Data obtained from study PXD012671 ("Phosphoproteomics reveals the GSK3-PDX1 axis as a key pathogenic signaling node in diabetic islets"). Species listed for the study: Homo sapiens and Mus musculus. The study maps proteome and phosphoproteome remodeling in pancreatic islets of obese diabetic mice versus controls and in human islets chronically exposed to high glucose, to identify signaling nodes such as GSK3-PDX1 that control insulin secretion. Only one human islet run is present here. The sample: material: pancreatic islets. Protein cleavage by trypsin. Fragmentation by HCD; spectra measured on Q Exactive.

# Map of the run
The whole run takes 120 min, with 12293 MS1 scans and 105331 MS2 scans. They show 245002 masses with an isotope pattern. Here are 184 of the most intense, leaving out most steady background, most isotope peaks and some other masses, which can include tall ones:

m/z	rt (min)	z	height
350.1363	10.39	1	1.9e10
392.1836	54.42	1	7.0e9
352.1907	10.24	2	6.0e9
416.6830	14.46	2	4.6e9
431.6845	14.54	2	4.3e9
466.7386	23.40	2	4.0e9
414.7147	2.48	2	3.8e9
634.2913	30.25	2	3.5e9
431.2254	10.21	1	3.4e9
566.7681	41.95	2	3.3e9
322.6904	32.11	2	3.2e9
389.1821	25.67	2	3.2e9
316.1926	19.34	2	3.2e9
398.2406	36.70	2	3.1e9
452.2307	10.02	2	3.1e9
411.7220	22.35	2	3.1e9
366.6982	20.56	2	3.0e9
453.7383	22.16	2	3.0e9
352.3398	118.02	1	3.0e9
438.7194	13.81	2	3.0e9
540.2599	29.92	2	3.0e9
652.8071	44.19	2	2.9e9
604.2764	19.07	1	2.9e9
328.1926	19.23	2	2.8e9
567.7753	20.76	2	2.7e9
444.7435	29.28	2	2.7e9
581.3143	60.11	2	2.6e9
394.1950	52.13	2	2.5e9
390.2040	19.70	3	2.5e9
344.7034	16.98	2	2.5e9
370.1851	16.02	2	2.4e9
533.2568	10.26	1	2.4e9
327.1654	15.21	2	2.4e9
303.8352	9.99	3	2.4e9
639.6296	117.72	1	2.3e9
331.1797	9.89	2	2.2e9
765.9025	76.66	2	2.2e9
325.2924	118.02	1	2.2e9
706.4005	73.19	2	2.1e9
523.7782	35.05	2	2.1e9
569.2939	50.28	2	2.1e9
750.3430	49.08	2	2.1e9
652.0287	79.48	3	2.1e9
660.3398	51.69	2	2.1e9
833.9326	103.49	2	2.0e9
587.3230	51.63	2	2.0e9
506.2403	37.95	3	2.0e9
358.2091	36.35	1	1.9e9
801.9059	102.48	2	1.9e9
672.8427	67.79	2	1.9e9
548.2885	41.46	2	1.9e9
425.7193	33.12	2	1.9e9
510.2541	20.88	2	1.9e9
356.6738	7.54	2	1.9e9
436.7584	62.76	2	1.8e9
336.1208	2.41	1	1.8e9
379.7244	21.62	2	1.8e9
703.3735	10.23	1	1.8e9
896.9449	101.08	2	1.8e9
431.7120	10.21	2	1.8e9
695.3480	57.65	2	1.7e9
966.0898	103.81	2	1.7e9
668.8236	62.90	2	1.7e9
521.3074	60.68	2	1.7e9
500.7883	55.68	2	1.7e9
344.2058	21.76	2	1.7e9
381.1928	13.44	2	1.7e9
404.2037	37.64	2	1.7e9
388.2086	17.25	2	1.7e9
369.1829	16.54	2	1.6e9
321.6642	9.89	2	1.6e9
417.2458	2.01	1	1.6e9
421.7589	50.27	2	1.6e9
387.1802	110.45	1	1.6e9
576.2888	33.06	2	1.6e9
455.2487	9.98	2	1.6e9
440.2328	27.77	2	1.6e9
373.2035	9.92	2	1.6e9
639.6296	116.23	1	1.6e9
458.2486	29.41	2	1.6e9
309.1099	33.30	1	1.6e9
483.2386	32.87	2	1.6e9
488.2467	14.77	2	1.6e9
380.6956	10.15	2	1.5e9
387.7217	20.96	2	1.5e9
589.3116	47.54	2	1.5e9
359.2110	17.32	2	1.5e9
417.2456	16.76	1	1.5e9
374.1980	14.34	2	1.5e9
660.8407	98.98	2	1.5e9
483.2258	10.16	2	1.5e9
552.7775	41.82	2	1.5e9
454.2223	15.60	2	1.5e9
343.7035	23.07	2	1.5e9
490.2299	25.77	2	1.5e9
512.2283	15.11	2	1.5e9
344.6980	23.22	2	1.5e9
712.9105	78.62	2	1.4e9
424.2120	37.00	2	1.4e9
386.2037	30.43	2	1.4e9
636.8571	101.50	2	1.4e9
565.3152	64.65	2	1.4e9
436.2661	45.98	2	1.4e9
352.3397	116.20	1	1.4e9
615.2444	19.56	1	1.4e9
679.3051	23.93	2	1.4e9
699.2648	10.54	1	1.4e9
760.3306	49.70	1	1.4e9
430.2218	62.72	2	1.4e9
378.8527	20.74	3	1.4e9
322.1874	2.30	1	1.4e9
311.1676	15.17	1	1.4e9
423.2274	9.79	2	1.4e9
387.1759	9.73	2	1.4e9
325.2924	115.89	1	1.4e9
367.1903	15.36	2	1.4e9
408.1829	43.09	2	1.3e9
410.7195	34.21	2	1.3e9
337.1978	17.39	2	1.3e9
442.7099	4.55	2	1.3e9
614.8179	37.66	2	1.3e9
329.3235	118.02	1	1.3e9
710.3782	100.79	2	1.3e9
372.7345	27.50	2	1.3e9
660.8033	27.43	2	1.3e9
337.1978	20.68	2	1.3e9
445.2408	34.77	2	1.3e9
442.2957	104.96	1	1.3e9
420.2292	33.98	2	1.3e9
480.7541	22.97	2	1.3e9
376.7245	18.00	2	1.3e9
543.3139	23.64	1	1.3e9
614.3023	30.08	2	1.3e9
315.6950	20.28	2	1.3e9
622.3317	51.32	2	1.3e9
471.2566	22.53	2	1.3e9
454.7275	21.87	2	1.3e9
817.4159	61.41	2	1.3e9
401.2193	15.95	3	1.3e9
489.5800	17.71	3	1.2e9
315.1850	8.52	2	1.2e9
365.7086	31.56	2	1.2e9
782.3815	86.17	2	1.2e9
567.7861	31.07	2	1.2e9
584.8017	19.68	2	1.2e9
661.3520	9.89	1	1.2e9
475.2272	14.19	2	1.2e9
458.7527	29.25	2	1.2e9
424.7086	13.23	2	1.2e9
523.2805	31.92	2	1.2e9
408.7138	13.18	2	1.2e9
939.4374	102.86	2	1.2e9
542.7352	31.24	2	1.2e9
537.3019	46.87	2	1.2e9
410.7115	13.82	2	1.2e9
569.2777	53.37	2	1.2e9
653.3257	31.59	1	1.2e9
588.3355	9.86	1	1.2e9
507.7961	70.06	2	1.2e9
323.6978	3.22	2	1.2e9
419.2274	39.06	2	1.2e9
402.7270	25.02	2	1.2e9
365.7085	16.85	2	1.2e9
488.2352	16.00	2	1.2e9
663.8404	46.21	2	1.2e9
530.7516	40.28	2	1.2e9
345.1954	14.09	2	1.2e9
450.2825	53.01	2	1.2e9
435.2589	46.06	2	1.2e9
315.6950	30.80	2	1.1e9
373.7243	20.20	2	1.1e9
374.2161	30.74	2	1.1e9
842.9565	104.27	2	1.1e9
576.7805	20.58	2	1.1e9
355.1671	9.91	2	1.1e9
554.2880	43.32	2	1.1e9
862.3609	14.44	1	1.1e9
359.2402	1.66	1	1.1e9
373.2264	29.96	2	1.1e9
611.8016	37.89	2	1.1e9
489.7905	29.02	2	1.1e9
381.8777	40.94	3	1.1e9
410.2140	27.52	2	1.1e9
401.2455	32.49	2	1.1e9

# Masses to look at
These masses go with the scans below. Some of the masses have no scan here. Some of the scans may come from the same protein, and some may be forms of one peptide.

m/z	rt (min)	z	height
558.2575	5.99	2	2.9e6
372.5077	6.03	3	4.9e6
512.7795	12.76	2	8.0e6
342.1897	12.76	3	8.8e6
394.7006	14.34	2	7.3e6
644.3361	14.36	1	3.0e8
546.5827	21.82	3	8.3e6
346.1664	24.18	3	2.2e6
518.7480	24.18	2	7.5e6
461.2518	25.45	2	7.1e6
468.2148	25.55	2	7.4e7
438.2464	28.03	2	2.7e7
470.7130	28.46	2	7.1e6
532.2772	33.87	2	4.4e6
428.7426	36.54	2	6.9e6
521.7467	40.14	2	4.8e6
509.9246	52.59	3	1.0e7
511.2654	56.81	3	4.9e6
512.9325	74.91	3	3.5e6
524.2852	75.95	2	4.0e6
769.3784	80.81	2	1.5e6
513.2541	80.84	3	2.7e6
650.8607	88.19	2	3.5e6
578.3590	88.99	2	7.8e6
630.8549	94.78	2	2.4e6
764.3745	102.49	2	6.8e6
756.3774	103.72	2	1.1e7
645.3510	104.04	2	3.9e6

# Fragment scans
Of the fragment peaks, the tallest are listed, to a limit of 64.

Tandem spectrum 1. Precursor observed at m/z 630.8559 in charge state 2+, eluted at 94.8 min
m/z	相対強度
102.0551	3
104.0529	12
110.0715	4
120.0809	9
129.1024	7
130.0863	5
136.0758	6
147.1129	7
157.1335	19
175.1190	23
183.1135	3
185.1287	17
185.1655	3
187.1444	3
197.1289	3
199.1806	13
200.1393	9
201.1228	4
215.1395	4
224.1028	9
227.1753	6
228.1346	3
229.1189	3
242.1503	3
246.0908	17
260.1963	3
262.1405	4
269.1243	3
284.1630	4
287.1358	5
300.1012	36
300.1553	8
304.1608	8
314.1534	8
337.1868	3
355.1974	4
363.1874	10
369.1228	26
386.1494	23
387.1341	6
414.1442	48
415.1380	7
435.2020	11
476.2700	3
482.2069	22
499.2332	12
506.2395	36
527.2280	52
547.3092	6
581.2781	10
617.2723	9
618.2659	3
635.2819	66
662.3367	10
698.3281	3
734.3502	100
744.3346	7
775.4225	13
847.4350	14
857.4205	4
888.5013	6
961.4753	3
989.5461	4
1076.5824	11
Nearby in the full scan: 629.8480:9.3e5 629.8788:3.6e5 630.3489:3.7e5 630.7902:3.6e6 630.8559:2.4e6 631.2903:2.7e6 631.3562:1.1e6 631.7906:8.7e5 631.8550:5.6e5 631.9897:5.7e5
Likeliest peptide: LASTLLDAITDK (90%)
From: Maestro heat-like repeat-containing protein family member 1 (MROH1, Q8NDA8)
Peak identities: {"a2": 157.1335, "b2": 185.1287, "y7": 775.4225, "y10": 1076.5824, "y6": 662.3367, "y3": 363.1874, "y1": 147.1129, "y1-H2O": 129.1024, "y8": 888.5013, "y5": 547.3092, "y1-NH3": 130.0863, "b4-H2O": 355.1974, "y2": 262.1405, "y9": 989.5461, "y4": 476.2700}

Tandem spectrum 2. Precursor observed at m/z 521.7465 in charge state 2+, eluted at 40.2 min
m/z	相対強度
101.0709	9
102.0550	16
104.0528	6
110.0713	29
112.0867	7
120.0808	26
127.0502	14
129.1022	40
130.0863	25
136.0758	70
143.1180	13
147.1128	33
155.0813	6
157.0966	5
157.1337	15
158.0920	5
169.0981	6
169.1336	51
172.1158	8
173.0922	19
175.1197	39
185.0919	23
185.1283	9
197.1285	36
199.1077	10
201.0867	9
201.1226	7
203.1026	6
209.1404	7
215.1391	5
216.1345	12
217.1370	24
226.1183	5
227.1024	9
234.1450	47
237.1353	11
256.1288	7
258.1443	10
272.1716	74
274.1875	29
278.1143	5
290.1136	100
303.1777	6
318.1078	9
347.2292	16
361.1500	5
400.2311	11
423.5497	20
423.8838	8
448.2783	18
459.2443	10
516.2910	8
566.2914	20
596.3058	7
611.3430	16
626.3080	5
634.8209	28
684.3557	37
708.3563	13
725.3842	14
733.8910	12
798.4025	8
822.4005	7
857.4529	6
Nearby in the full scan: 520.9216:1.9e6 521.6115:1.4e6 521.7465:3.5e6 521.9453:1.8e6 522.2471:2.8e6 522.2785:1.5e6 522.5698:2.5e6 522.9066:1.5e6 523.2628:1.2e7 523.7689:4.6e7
Likeliest peptide: D(-h2o)GYNYTLSK (85%)
From: Protein S100-A11 (S100A11, P31949)
Peak identities: {"a3": 290.1136, "imm Y": 136.0758, "y2": 234.1450, "y1-H2O": 129.1022, "y1": 147.1128, "y1-NH3": 130.0863, "y4": 448.2783, "y3": 347.2292, "y5": 611.3430, "a2": 127.0502, "y6": 725.3842, "y6-NH3": 708.3563, "y2-H2O": 216.1345, "b3": 318.1078}

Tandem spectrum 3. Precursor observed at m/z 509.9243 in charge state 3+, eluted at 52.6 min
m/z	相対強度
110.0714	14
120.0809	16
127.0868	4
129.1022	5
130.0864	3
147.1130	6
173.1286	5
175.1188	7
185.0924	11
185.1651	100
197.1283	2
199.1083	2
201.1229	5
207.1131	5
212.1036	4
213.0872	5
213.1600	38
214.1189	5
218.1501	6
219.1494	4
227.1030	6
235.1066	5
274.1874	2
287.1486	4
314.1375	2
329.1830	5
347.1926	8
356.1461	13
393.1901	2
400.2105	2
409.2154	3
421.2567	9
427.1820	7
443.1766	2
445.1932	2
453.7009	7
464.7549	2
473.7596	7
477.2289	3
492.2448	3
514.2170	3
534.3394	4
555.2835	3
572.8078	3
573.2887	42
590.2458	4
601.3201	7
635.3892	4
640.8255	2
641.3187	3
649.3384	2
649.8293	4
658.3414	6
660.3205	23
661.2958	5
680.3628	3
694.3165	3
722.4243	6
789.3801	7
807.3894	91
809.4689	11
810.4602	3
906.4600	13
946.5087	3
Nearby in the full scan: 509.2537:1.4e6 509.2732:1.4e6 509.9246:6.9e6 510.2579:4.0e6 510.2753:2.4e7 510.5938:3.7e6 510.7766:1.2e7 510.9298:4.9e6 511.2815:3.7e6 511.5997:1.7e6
Likeliest peptide: DPNGPTHSSTLFVR (99%)
From: Telomeric repeat-binding factor 2-interacting protein 1 (TERF2IP, Q9NYB0)
Peak identities: {"imm F": 120.0809, "imm H": 110.0714, "a2": 185.0924, "y3": 421.2567, "y1": 175.1188, "y11++": 601.3201, "y8++": 473.7596, "y12++": 658.3414, "y6": 722.4243, "b2": 213.0872, "y12-NH3++": 649.8293, "y4": 534.3394, "y5": 635.3892, "y8": 946.5087, "y10++": 572.8078, "y12-H2O++": 649.3384, "y8-H2O++": 464.7549, "y2": 274.1874}
Further peaks fit a co-eluting peptide: IVFSPEEAK [z=2] - y1 147.1130, b2 213.1600, y2 218.1501, y3 347.1926, y5 573.2887, y6 660.3205, y7 807.3894, y8 906.4600

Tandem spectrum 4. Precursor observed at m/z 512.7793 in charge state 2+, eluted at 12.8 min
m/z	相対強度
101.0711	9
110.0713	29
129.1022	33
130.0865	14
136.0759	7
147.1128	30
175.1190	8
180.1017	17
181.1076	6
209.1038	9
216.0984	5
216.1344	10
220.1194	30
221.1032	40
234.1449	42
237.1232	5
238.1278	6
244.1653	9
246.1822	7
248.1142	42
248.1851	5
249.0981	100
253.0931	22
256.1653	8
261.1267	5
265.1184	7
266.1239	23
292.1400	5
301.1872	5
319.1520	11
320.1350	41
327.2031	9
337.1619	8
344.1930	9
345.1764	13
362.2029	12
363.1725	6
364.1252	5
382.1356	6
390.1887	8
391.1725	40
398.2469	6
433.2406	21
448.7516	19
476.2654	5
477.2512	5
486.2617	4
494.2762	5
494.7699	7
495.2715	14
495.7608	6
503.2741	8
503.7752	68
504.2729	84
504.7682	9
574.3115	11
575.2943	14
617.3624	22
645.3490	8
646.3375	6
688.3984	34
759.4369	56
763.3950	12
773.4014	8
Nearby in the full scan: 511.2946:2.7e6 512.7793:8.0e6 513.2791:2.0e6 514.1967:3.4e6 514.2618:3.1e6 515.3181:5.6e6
Likeliest peptide: QHAALAAQSK (99%)
From: Actin-binding LIM protein 1 (ABLIM1, O14639)
Peak identities: {"b2-NH3": 249.0981, "y5": 504.2729, "parent-H2O++": 503.7752, "y8": 759.4369, "b2-H2O": 248.1142, "y2": 234.1449, "b3-NH3": 320.1350, "b4-NH3": 391.1725, "y7": 688.3984, "y1-H2O": 129.1022, "y1": 147.1128, "imm H": 110.0713, "b2": 266.1239, "y6": 617.3624, "y4": 433.2406, "y9++": 448.7516, "y1-NH3": 130.0865, "b6-NH3": 575.2943, "y3-NH3": 345.1764, "y3": 362.2029, "b6-H2O": 574.3115, "b3-H2O": 319.1520, "y2-H2O": 216.1344, "y3-H2O": 344.1930, "internal AALA": 327.2031, "internal HA": 209.1038, "a1": 101.0711, "b8-H2O": 773.4014, "b5-H2O": 503.2741, "b7-H2O": 645.3490, "internal AAL": 256.1653, "b4-H2O": 390.1887, "b3": 337.1619, "internal HA-CO": 181.1076, "a2": 238.1278, "internal QS": 216.0984, "y5-H2O": 486.2617}

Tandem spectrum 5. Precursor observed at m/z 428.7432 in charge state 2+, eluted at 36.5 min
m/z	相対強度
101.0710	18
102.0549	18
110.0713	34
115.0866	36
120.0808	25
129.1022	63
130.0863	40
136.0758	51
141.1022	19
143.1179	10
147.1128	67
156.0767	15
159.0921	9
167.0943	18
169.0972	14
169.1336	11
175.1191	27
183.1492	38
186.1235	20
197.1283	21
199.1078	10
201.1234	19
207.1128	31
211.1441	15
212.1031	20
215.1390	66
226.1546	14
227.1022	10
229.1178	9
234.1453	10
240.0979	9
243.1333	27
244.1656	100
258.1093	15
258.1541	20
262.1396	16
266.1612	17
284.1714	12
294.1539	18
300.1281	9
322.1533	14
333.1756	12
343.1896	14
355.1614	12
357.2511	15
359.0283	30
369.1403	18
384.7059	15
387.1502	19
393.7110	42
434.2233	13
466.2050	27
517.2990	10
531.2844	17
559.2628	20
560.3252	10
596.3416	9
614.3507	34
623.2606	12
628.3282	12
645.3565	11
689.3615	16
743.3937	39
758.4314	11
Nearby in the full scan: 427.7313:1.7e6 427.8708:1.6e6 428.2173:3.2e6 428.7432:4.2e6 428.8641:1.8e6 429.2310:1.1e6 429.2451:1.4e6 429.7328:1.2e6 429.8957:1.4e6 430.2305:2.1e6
Likeliest peptide: LEEQLPK (98%)
From: Maestro heat-like repeat-containing protein family member 1 (MROH1, Q8NDA8)
Peak identities: {"y2": 244.1656, "y1": 147.1128, "a2": 215.1390, "y1-H2O": 129.1022, "y1-NH3": 130.0863, "y6": 743.3937, "y5": 614.3507, "b2": 243.1333, "internal EEQ": 387.1502, "imm E": 102.0549, "internal EEQ-H2O": 369.1403, "imm Q": 101.0710, "y3": 357.2511, "y2-H2O": 226.1546, "y5-H2O": 596.3416}

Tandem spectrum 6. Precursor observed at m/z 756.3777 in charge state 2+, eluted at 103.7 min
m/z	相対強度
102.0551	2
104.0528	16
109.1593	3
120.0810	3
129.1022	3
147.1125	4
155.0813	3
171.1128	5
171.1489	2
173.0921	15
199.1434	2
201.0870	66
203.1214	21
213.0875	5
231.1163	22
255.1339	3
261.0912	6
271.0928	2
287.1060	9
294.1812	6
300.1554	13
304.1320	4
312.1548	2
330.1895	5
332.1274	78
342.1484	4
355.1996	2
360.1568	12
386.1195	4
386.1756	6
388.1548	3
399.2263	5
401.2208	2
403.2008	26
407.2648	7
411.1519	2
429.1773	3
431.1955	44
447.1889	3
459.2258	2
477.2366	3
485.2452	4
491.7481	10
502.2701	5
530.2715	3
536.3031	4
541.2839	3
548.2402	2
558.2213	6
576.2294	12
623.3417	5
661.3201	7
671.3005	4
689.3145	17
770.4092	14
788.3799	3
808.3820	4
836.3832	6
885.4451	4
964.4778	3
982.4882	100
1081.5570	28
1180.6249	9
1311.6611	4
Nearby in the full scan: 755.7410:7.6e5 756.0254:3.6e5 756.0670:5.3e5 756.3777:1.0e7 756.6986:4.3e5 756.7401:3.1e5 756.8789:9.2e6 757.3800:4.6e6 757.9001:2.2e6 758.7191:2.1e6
Likeliest peptide: AEMVVPDFSELFK (99%)
From: Endoplasmic reticulum transmembrane helix translocase (ATP13A1, Q9HD20)
Peak identities: {"y8": 982.4882, "b3": 332.1274, "b2": 201.0870, "b4": 431.1955, "y9": 1081.5570, "a4": 403.2008, "internal MV": 231.1163, "internal MV-CO": 203.1214, "internal PDFSEL": 689.3145, "imm M": 104.0528, "a2": 173.0921, "y6": 770.4092, "internal EMV": 360.1568, "internal PDFSE": 576.2294, "y8++": 491.7481, "y10": 1180.6249, "y3": 407.2648, "internal EM": 261.0912, "y2": 294.1812, "internal PD": 213.0875, "y5": 623.3417, "a3": 304.1320, "y4": 536.3031, "y1": 147.1125, "internal EMV-H2O": 342.1484, "y11": 1311.6611, "internal FSEL": 477.2366, "internal PDFS": 447.1889, "y1-H2O": 129.1022, "imm F": 120.0810, "y8-H2O": 964.4778, "y9++": 541.2839, "imm E": 102.0551, "internal EMVV": 459.2258, "internal VPD": 312.1548, "internal VV": 199.1434, "internal VV-CO": 171.1489}

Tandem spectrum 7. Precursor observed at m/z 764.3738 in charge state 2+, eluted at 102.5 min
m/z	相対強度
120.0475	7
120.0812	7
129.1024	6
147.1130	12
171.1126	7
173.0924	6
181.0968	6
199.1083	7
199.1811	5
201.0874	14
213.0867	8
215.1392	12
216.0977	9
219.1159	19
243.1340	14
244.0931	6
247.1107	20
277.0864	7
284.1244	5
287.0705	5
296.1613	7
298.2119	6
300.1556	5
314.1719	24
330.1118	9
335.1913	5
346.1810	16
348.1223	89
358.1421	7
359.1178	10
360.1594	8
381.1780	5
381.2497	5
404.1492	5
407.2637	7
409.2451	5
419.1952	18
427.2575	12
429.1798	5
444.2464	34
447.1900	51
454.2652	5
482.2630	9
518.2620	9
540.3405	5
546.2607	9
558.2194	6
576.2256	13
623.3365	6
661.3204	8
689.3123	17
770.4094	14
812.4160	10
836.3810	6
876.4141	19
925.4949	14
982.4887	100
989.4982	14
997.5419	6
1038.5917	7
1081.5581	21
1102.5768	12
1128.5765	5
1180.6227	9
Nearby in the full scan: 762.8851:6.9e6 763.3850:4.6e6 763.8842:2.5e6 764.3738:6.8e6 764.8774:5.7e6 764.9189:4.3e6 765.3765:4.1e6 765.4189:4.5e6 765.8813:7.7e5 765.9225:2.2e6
Compared with scan 6, this peptide measures about 15.99 Da heavier. Shared peaks include that scan's b2, y1, y3, y5, y6, y8, y9 and y10. Shifted by that mass: scan 6's b3 to 348.1223, b4 to 447.1900.
Likeliest peptide: AEM(ox)VVPDFSELFK (99%)
From: Endoplasmic reticulum transmembrane helix translocase (ATP13A1, Q9HD20)
Peak identities: {"y8": 982.4887, "b3": 348.1223, "b4": 447.1900, "y9": 1081.5581, "internal M(ox)V": 247.1107, "internal M(ox)V-CO": 219.1159, "a4": 419.1952, "internal PDFSEL": 689.3123, "internal M(ox)VV": 346.1810, "y6": 770.4094, "b2": 201.0874, "y1": 147.1130, "y10": 1180.6227, "a5": 518.2620, "b3-H2O": 330.1118, "b5-CH4SO": 482.2630, "b5": 546.2607, "internal PD": 213.0867, "imm F": 120.0812, "internal EM(ox)": 277.0864, "y3": 407.2637, "a2": 173.0924, "y5": 623.3365, "y1-H2O": 129.1024, "b3-CH4SO": 284.1244, "b4-H2O": 429.1798}
Further peaks fit a co-eluting peptide: ELAILLGM(ox)LDPAEK [z=2] - b2 243.1340, b3 314.1719, b4 427.2575, y4 444.2464, b5 540.3405, y8 876.4141, y9 989.4982, y10 1102.5768

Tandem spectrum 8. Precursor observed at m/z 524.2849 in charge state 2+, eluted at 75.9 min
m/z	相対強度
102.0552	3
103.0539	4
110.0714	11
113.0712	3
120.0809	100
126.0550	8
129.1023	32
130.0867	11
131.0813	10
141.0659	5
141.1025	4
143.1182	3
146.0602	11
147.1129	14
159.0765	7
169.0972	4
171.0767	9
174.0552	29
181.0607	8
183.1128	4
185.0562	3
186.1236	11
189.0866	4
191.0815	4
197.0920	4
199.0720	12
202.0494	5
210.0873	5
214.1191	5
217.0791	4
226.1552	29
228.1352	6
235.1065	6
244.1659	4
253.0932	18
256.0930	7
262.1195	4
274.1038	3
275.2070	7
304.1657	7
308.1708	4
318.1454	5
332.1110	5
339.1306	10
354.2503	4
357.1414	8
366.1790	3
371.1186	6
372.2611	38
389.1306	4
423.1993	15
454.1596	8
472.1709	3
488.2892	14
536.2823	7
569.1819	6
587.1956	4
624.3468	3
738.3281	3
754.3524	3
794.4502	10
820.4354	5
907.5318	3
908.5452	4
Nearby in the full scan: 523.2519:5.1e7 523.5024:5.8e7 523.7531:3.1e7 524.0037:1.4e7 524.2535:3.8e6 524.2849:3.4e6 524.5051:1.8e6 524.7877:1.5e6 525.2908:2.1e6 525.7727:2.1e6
Likeliest peptide: LNFANPPFK (85%)
From: Dual specificity mitogen-activated protein kinase kinase 4 (MAP2K4, P45985)
Peak identities: {"imm F": 120.0809, "y1-H2O": 129.1023, "y1": 147.1129, "y4": 488.2892, "y1-NH3": 130.0867, "b2": 228.1352, "y7": 820.4354}

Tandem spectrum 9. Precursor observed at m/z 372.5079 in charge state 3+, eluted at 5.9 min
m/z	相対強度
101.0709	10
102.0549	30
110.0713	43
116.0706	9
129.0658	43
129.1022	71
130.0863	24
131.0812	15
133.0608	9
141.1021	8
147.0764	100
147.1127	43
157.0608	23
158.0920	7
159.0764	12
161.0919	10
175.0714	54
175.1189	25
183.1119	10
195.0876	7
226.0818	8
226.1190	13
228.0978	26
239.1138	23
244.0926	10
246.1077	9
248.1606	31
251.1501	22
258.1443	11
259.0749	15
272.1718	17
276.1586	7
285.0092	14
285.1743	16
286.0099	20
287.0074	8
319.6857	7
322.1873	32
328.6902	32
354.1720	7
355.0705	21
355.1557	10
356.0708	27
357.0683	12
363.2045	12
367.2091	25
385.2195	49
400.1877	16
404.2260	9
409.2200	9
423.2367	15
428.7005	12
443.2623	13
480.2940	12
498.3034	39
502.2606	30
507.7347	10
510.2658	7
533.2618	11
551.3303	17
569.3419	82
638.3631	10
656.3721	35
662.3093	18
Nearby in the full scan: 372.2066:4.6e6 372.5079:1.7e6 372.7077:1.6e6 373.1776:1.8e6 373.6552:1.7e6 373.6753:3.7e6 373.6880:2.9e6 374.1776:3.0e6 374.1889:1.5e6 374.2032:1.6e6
Likeliest peptide: TSAGHEEGATR (90%)
From: Maestro heat-like repeat-containing protein family member 1 (MROH1, Q8NDA8)
Peak identities: {"imm H": 110.0713, "imm E": 102.0549, "y1": 175.1189, "y6": 662.3093, "y7++": 400.1877, "y8++": 428.7005, "y5": 533.2618, "y10++": 507.7347, "a2": 161.0919, "y4": 404.2260, "y1-NH3": 158.0920}

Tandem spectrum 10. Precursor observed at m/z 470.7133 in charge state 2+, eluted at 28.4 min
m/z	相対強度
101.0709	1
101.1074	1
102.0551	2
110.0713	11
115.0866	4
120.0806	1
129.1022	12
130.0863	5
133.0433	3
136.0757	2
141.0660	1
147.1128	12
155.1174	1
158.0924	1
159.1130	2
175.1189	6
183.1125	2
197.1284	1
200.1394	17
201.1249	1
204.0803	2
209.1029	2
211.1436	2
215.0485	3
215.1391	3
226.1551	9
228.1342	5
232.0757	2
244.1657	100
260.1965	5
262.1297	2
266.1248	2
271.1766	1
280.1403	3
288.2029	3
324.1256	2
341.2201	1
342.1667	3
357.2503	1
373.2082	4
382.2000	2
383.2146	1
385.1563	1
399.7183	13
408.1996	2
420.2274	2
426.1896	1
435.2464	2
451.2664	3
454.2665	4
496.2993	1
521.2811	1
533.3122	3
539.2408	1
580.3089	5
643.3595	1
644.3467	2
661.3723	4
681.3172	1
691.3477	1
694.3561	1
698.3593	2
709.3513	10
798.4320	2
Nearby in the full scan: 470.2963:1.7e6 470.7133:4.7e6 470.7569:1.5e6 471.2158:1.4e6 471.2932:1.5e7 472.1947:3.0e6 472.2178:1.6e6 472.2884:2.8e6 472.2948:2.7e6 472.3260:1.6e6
Likeliest peptide: AC(cam)EEYLR (90%)
From: Maestro heat-like repeat-containing protein family member 1 (MROH1, Q8NDA8)
Peak identities: {"y5": 709.3513, "y1": 175.1189, "y4": 580.3089, "y2": 288.2029, "y3": 451.2664, "imm C(cam)": 133.0433, "imm Y": 136.0757, "b2": 232.0757, "a2": 204.0803, "imm E": 102.0551, "y5-H2O": 691.3477, "y6-H2O++": 426.1896, "y2-NH3": 271.1766, "y1-NH3": 158.0924}

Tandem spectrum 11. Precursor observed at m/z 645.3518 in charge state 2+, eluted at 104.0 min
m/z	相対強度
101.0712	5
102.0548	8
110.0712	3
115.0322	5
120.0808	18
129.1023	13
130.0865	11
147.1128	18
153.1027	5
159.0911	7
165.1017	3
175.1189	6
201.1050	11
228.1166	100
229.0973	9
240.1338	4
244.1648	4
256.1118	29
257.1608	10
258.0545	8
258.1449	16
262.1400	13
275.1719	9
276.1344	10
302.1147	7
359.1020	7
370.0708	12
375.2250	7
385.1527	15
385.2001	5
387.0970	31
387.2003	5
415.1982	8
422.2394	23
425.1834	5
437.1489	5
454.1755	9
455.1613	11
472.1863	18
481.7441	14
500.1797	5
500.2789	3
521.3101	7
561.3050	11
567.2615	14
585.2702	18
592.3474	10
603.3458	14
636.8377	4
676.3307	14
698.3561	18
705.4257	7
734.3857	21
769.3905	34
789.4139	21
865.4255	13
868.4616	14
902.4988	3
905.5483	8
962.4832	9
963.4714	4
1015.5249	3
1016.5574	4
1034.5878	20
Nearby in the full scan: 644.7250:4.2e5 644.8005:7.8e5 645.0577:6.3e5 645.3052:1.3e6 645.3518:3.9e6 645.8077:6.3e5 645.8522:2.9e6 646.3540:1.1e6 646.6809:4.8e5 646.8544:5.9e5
Likeliest peptide: unknown

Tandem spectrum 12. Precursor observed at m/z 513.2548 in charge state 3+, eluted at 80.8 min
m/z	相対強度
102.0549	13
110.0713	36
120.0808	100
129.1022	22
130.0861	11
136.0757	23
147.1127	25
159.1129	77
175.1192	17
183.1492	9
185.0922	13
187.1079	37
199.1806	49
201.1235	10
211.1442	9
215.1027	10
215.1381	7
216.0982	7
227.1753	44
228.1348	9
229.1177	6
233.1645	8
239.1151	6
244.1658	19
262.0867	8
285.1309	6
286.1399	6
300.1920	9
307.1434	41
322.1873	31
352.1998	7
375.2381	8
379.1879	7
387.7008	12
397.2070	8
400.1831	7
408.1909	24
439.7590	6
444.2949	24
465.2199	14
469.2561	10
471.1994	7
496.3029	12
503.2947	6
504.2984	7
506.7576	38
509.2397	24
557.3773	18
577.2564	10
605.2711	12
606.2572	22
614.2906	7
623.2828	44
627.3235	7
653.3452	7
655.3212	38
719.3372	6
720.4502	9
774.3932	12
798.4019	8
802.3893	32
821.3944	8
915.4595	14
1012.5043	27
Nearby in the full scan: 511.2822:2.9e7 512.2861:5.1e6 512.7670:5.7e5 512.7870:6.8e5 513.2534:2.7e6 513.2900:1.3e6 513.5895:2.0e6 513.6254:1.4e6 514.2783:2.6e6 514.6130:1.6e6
Likeliest peptide: ALHFGEFLNTTC(cam)K (99%)
From: Maestro heat-like repeat-containing protein family member 1 (MROH1, Q8NDA8)
Peak identities: {"imm F": 120.0808, "y5": 623.2828, "y2": 307.1434, "b6": 655.3212, "imm H": 110.0713, "b7": 802.3893, "b3": 322.1873, "y1": 147.1127, "y4": 509.2397, "y3": 408.1909, "y5-NH3": 606.2572, "y1-H2O": 129.1022, "imm E": 102.0549, "a7": 774.3932, "y5-H2O": 605.2711, "y1-NH3": 130.0861, "b4": 469.2561, "internal LN": 228.1348, "internal TC(cam)": 262.0867, "internal HFGE": 471.1994, "internal NT": 216.0982, "a6": 627.3235, "y6-NH3": 719.3372}

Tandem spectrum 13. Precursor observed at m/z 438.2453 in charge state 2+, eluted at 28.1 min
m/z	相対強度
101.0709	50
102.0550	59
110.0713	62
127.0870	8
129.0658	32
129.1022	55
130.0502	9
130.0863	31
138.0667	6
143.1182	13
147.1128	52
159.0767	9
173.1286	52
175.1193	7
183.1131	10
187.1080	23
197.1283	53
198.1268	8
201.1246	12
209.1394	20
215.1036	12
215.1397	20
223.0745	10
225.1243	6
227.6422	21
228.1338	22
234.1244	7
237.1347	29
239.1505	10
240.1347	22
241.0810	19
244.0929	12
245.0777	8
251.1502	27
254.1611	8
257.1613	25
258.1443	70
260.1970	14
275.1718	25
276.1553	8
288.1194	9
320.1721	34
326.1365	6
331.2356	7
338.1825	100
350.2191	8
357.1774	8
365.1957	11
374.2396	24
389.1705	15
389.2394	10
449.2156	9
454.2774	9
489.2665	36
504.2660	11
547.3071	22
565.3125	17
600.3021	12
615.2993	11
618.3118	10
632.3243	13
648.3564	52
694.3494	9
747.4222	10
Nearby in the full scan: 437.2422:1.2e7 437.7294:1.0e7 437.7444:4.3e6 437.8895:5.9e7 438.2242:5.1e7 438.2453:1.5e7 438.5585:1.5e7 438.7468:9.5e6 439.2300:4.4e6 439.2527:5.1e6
Likeliest peptide: GAVTSEALK (99%)
From: Large ribosomal subunit protein mL54 (MRPL54, Q6P161)
Peak identities: {"imm E": 102.0550, "y1-H2O": 129.1022, "y1": 147.1128, "y6": 648.3564, "a2": 101.0709, "b2": 129.0658, "y1-NH3": 130.0863, "y5": 547.3071, "b3": 228.1338, "y2": 260.1970, "y7": 747.4222, "internal SEA": 288.1194, "y3": 331.2356}

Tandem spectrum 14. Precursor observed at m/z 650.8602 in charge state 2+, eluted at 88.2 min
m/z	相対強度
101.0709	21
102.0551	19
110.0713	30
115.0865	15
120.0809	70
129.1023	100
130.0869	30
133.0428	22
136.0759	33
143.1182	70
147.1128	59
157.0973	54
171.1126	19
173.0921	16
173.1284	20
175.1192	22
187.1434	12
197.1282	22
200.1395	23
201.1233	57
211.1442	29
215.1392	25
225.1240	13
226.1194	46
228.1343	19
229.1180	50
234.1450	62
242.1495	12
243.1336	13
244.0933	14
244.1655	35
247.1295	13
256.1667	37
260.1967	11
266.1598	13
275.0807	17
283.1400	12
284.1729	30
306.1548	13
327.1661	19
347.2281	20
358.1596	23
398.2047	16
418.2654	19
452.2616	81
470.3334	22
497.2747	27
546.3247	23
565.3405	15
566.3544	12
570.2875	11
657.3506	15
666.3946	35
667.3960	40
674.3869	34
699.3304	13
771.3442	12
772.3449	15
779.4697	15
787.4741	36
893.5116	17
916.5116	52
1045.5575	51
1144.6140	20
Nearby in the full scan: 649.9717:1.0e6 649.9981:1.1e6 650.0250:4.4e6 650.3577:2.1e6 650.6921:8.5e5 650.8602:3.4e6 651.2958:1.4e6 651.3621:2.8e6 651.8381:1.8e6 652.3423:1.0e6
Likeliest peptide: GVVQ(deam)ELQQAISK (99%)
From: Elongation factor 1-delta (EEF1D, P29692)
Peak identities: {"a2": 129.1023, "y2": 234.1450, "y1": 147.1128, "b2": 157.0973, "y8": 916.5116, "y9": 1045.5575, "b3": 256.1667, "y7": 787.4741, "y6": 674.3869, "y1-NH3": 130.0869, "y5": 546.3247, "internal VQ(deam)E": 358.1596, "imm Q": 101.0709, "y10": 1144.6140, "y3": 347.2281, "y4": 418.2654, "imm E": 102.0551, "y6-NH3": 657.3506}

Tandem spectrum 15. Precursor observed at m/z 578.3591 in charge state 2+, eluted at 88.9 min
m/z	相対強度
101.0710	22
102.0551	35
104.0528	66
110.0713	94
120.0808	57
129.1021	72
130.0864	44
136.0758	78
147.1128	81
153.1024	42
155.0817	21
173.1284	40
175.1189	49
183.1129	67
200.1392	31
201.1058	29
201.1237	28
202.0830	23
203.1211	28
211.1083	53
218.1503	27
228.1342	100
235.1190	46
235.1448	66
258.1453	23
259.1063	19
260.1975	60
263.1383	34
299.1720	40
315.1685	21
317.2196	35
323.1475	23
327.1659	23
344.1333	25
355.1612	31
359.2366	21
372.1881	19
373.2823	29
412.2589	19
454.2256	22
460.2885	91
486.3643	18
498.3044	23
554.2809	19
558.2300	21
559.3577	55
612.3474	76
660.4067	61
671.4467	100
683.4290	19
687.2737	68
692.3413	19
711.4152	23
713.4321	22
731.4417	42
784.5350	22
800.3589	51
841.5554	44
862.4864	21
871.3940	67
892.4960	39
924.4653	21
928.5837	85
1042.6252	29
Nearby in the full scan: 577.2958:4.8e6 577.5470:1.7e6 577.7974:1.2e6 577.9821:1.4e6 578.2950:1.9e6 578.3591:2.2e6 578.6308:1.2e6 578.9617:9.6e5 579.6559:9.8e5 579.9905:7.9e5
Likeliest peptide: LNSGLGQLILK (99%)
From: Actin-binding LIM protein 1 (ABLIM1, O14639)
Peak identities: {"b2": 228.1342, "y6": 671.4467, "y9": 928.5837, "y1": 147.1128, "y1-H2O": 129.1021, "y2": 260.1975, "b2-NH3": 211.1083, "y1-NH3": 130.0864, "y8": 841.5554, "internal LGQ": 299.1720, "b4-NH3": 355.1612, "a2": 200.1392, "y3": 373.2823, "y10": 1042.6252, "internal SGL": 258.1453, "imm Q": 101.0710, "y7": 784.5350, "b3": 315.1685, "internal LGQL": 412.2589, "b4": 372.1881, "internal NSG": 259.1063, "y4": 486.3643}

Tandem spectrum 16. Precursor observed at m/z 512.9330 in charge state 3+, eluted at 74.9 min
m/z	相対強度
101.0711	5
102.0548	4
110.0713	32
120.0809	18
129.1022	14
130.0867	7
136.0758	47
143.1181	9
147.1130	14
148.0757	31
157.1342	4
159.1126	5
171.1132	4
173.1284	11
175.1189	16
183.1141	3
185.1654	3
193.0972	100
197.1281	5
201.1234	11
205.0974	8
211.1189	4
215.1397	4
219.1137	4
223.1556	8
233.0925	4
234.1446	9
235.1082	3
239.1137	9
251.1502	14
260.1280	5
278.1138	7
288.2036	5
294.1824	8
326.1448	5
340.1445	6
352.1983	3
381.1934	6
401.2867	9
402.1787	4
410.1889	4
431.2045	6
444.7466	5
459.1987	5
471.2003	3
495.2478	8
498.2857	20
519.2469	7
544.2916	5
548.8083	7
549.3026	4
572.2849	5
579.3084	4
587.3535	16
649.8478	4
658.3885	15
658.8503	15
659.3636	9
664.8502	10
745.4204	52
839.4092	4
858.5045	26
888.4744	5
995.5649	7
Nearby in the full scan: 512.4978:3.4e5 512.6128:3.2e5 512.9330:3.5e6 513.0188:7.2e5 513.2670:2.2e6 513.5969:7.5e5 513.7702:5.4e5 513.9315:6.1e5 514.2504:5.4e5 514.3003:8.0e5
Likeliest peptide: (cam)-YGYTHLSAGELLR (85%)
From: UMP-CMP kinase (CMPK1, P30085)
Peak identities: {"a1": 193.0972, "y7": 745.4204, "imm Y": 136.0758, "imm H": 110.0713, "y8": 858.5045, "y9++": 498.2857, "y5": 587.3535, "y1": 175.1189, "y12++": 658.8503, "y6": 658.3885, "internal HL": 251.1502, "internal LS": 201.1234, "internal LS-CO": 173.1284, "internal TH": 239.1137, "y3": 401.2867, "y5++": 294.1824, "internal HL-CO": 223.1556, "y10++": 548.8083, "y9": 995.5649, "b2": 278.1138, "b5++": 340.1445, "internal GYTH": 459.1987, "y2": 288.2036, "imm E": 102.0548, "internal YTH": 402.1787, "y12-H2O++": 649.8478, "internal TH-CO": 211.1189, "internal LS-H2O": 183.1141, "internal THL": 352.1983}

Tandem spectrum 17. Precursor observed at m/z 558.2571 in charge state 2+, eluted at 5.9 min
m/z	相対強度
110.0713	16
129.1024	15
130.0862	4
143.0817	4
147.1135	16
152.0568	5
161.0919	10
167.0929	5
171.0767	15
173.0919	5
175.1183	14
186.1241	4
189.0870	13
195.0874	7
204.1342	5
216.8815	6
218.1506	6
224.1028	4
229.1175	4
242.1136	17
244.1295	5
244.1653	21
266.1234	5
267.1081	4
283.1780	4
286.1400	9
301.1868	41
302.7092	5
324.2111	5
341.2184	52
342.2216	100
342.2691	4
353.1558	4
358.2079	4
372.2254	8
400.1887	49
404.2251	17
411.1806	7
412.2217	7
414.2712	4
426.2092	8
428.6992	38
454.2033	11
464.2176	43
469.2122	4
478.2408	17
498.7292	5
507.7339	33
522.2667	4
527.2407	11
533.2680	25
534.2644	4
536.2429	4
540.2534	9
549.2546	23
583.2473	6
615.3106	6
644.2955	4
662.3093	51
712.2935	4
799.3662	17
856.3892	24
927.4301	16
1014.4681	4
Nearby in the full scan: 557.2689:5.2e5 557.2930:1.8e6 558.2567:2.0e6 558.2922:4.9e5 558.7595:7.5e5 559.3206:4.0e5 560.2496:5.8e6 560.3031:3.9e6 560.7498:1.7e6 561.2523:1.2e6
The same neutral mass as scan 9, in a different charge state and at about the same time. The peaks in common include that scan's y1, y4, y5, y6, y7++, y8++ and y10++.
Likeliest peptide: TSAGHEEGATR (99%)
From: Maestro heat-like repeat-containing protein family member 1 (MROH1, Q8NDA8)
Peak identities: {"y6": 662.3093, "y7++": 400.1887, "y9++": 464.2176, "y8++": 428.6992, "y10++": 507.7339, "y5": 533.2680, "y8": 856.3892, "parent-H2O++": 549.2546, "y7": 799.3662, "y4": 404.2251, "b3-H2O": 242.1136, "y9": 927.4301, "imm H": 110.0713, "b2-H2O": 171.0767, "y1": 175.1183, "b2": 189.0870, "b5": 454.2033, "a2": 161.0919, "a5": 426.2092, "internal GH": 195.0874, "b6": 583.2473, "y10-H2O++": 498.7292, "internal AT": 173.0919, "internal AGH": 266.1234, "internal GH-CO": 167.0929, "b7": 712.2935, "y10": 1014.4681, "y6-H2O": 644.2955, "internal SAGH": 353.1558, "internal HE": 267.1081}

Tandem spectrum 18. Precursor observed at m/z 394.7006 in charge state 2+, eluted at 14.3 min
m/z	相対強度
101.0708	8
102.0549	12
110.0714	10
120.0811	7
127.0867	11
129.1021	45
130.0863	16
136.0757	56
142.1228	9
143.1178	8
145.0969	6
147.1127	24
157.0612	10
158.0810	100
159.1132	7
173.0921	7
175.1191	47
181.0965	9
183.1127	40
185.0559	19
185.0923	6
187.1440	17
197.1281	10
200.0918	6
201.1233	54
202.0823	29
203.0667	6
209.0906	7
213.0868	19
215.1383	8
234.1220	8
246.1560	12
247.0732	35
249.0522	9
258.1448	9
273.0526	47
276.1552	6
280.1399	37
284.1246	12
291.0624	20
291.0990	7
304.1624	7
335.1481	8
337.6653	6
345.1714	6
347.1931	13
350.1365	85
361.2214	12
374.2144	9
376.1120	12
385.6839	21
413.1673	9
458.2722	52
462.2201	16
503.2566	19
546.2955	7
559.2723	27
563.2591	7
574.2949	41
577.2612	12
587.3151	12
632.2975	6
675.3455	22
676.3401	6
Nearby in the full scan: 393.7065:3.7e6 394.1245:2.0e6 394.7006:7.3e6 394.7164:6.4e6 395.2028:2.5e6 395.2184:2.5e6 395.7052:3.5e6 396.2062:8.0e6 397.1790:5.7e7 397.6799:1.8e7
Likeliest peptide: EVPDAEK picked at isotope +1 (85%)
Peak identities: {"a2": 201.1233, "y1-H2O": 129.1021, "y5++": 280.1399, "y5": 559.2723, "y1": 147.1127, "parent-NH3++": 385.6839, "y1-NH3": 130.0863, "y4": 462.2201, "y3": 347.1931, "a1": 102.0549, "y2-H2O": 258.1448, "y2": 276.1552}

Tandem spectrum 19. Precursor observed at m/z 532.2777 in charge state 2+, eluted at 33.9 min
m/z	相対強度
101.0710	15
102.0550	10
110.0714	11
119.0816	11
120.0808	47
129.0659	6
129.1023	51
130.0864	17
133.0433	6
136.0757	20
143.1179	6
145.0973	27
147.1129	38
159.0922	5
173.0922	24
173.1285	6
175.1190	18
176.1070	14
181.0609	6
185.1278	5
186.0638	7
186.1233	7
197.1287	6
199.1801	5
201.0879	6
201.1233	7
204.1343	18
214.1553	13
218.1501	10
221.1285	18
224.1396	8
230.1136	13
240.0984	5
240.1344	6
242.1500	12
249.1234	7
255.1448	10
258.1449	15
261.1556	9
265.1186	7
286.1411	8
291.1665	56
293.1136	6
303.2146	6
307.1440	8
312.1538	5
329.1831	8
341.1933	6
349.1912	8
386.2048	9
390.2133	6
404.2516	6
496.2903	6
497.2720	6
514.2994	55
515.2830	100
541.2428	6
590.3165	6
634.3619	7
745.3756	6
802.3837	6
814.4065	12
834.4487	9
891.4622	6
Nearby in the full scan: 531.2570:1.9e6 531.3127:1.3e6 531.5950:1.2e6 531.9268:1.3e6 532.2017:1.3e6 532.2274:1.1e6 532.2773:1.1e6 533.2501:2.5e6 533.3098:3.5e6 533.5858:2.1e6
Likeliest peptide: TAEQTALMAK (90%)
From: 3'-5' exoribonuclease HELZ2 (HELZ2, Q9BYK8)
Peak identities: {"y1-H2O": 129.1023, "y1": 147.1129, "a2": 145.0973, "b2": 173.0922, "y1-NH3": 130.0864, "imm Q": 101.0710, "imm E": 102.0550, "y2": 218.1501, "y3": 349.1912, "y2-NH3": 201.1233, "y6": 634.3619, "y8": 891.4622}

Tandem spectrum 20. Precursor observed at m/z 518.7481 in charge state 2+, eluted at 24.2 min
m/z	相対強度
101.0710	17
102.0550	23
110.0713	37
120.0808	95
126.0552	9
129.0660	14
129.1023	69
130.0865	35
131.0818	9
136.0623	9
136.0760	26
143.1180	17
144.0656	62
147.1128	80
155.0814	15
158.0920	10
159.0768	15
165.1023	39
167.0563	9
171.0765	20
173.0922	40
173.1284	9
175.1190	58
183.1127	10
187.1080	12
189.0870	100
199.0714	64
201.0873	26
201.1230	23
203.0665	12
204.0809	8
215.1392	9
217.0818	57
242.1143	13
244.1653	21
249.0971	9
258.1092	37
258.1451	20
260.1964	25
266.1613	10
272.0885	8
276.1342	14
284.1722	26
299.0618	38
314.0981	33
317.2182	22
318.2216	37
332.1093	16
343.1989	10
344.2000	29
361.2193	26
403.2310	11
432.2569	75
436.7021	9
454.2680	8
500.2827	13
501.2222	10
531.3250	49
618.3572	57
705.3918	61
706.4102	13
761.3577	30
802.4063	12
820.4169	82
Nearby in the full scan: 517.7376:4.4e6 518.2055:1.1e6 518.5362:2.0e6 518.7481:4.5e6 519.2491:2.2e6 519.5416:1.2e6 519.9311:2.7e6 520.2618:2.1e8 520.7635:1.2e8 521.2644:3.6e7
Likeliest peptide: DTDSSVASVR (99%)
From: a variant or close relative of Lipolysis-stimulated lipoprotein receptor (LSR, Q86X29)
Peak identities: {"a2": 189.0870, "y8": 820.4169, "y4": 432.2569, "b2-H2O": 199.0714, "y7": 705.3918, "y1": 175.1190, "y6": 618.3572, "b2": 217.0818, "y5": 531.3250, "b3-H2O": 314.0981, "y3": 361.2193, "internal SVA": 258.1451, "b3": 332.1093, "y8-H2O": 802.4063, "y1-NH3": 158.0920}

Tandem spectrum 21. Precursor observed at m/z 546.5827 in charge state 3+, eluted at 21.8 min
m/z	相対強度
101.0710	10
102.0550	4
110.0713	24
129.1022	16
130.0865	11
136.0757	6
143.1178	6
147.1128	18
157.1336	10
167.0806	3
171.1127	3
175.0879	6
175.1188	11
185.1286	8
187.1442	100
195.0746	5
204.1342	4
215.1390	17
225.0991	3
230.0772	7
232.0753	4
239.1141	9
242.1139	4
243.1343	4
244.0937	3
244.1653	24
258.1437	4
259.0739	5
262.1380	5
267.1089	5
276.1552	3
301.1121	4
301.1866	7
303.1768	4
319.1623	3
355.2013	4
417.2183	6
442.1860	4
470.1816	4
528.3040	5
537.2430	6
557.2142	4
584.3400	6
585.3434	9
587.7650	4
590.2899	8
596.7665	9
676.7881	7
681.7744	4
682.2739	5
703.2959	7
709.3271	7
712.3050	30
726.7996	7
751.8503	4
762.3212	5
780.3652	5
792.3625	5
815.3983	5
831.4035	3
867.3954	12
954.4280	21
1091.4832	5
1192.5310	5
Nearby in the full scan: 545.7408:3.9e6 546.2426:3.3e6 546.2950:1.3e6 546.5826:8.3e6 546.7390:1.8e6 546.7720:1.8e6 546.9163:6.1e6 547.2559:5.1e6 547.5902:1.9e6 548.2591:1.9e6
Likeliest peptide: TLAC(cam)THSSAYENQR (99%)
From: Maestro heat-like repeat-containing protein family member 1 (MROH1, Q8NDA8)
Peak identities: {"a2": 187.1442, "y12++": 712.3050, "imm H": 110.0713, "y8": 954.4280, "b2": 215.1390, "y7": 867.3954, "y1": 175.1188, "imm Q": 101.0710, "internal LA-CO": 157.1336, "internal TH": 239.1141, "y10++": 596.7665, "internal LA": 185.1286, "y11++": 676.7881, "y12-H2O++": 703.2959, "y5": 709.3271, "y3": 417.2183, "imm Y": 136.0757, "y9-H2O++": 537.2430, "y6": 780.3652, "y10": 1192.5310, "y9": 1091.4832, "y10-H2O++": 587.7650, "internal AC(cam)": 232.0753, "internal AC(cam)TH": 470.1816, "imm E": 102.0550, "y2": 303.1768, "internal EN": 244.0937, "internal HS": 225.0991}

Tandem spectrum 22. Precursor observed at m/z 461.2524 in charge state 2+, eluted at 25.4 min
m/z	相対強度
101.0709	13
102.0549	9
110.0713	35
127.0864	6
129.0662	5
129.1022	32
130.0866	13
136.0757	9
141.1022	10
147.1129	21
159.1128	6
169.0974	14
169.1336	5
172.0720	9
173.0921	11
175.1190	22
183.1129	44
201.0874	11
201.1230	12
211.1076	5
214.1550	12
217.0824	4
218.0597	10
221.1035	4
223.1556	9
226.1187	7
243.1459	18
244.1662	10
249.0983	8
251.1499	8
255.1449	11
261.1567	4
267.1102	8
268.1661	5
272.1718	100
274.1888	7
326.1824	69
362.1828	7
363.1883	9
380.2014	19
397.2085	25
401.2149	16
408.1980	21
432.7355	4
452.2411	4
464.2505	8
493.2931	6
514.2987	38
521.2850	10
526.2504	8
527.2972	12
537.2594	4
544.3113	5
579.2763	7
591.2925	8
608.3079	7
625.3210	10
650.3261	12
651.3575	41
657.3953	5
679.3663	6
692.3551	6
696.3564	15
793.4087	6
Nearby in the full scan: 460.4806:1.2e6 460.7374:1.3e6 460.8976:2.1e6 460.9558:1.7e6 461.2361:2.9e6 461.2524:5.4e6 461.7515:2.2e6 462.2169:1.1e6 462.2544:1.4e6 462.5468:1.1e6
Likeliest peptide: KTC(cam)FLPR (95%)
From: Uncharacterized protein (Smpd2, Q8BW85, Mus musculus)
Peak identities: {"y2": 272.1718, "y6++": 397.2085, "y1": 175.1190, "b5": 650.3261, "y2-NH3": 255.1449, "a3": 362.1828, "y6": 793.4087, "y5": 692.3551, "b4": 537.2594, "parent-H2O++": 452.2411}

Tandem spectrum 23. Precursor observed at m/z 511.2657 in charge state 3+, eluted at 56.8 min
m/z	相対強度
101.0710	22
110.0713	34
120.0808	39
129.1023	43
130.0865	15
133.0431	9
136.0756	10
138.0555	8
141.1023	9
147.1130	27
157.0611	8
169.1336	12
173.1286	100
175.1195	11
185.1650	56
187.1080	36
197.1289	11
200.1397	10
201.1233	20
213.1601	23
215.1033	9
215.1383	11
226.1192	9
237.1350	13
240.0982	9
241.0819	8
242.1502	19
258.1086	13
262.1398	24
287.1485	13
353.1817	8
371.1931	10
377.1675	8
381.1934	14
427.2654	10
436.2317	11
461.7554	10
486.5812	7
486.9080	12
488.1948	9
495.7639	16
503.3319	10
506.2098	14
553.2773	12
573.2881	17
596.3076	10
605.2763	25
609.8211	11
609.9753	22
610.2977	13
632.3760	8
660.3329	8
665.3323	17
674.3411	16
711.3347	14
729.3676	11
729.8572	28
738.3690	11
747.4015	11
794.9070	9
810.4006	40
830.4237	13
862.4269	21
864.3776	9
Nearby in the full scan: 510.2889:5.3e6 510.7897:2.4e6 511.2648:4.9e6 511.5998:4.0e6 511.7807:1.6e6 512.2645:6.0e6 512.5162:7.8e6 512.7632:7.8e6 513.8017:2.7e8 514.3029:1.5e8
Likeliest peptide: (cam)-KLQIQC(cam)VVEDDK (30%)
From: Elongation factor 1-delta (EEF1D, P29692) (or a close relative), if the peptide is right
Peak identities: {"y1-H2O": 129.1023, "y1": 147.1130, "y5": 605.2763, "y2": 262.1398, "imm Q": 101.0710, "y1-NH3": 130.0865, "y4": 506.2098, "b3": 427.2654, "y4-H2O": 488.1948, "b2-H2O++": 141.1023, "imm C(cam)": 133.0431, "y7": 864.3776, "y3": 377.1675}

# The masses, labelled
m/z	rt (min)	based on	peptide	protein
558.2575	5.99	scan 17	TSAGHEEGATR	MROH1
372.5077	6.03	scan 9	TSAGHEEGATR	MROH1
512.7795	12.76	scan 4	QHAALAAQSK	ABLIM1
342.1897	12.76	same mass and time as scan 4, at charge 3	QHAALAAQSK	ABLIM1
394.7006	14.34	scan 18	EVPDAEK picked at isotope +1	-
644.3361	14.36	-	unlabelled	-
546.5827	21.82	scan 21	TLAC(cam)THSSAYENQR	MROH1
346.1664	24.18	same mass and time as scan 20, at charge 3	DTDSSVASVR	a variant or close relative of LSR
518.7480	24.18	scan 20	DTDSSVASVR	a variant or close relative of LSR
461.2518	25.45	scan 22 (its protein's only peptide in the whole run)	KTC(cam)FLPR	Smpd2 (rests on one peptide)
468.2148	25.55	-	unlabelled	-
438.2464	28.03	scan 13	GAVTSEALK	MRPL54
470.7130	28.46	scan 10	AC(cam)EEYLR	MROH1
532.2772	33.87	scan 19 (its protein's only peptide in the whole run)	TAEQTALMAK	HELZ2 (rests on one peptide)
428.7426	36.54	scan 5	LEEQLPK	MROH1
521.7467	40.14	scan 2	D(-h2o)GYNYTLSK	S100A11
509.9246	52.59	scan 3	DPNGPTHSSTLFVR	TERF2IP
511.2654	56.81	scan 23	(cam)-KLQIQC(cam)VVEDDK (only a guess)	EEF1D (or a close relative), if the peptide is right
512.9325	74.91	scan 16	(cam)-YGYTHLSAGELLR	CMPK1
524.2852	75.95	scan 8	LNFANPPFK	MAP2K4
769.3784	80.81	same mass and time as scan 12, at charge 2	ALHFGEFLNTTC(cam)K	MROH1
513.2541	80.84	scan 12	ALHFGEFLNTTC(cam)K	MROH1
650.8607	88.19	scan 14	GVVQ(deam)ELQQAISK	EEF1D
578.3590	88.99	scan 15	LNSGLGQLILK	ABLIM1
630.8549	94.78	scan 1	LASTLLDAITDK	MROH1
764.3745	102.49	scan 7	AEM(ox)VVPDFSELFK	ATP13A1
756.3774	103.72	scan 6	AEMVVPDFSELFK	ATP13A1
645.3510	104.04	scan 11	unlabelled	-

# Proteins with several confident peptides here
- Scans 1, 5, 9, 10, 12, 17 and 21: 6 peptides of Maestro heat-like repeat-containing protein family member 1 (MROH1, Q8NDA8). These scans cover residues 9-20, 46-52, 259-265, 1297-1307, 1326-1339 and 1543-1555 of its 1641 residues.
- Scans 4 and 15: 2 peptides of Actin-binding LIM protein 1 (ABLIM1, O14639). These scans cover residues 530-539 and 610-620 of its 778 residues.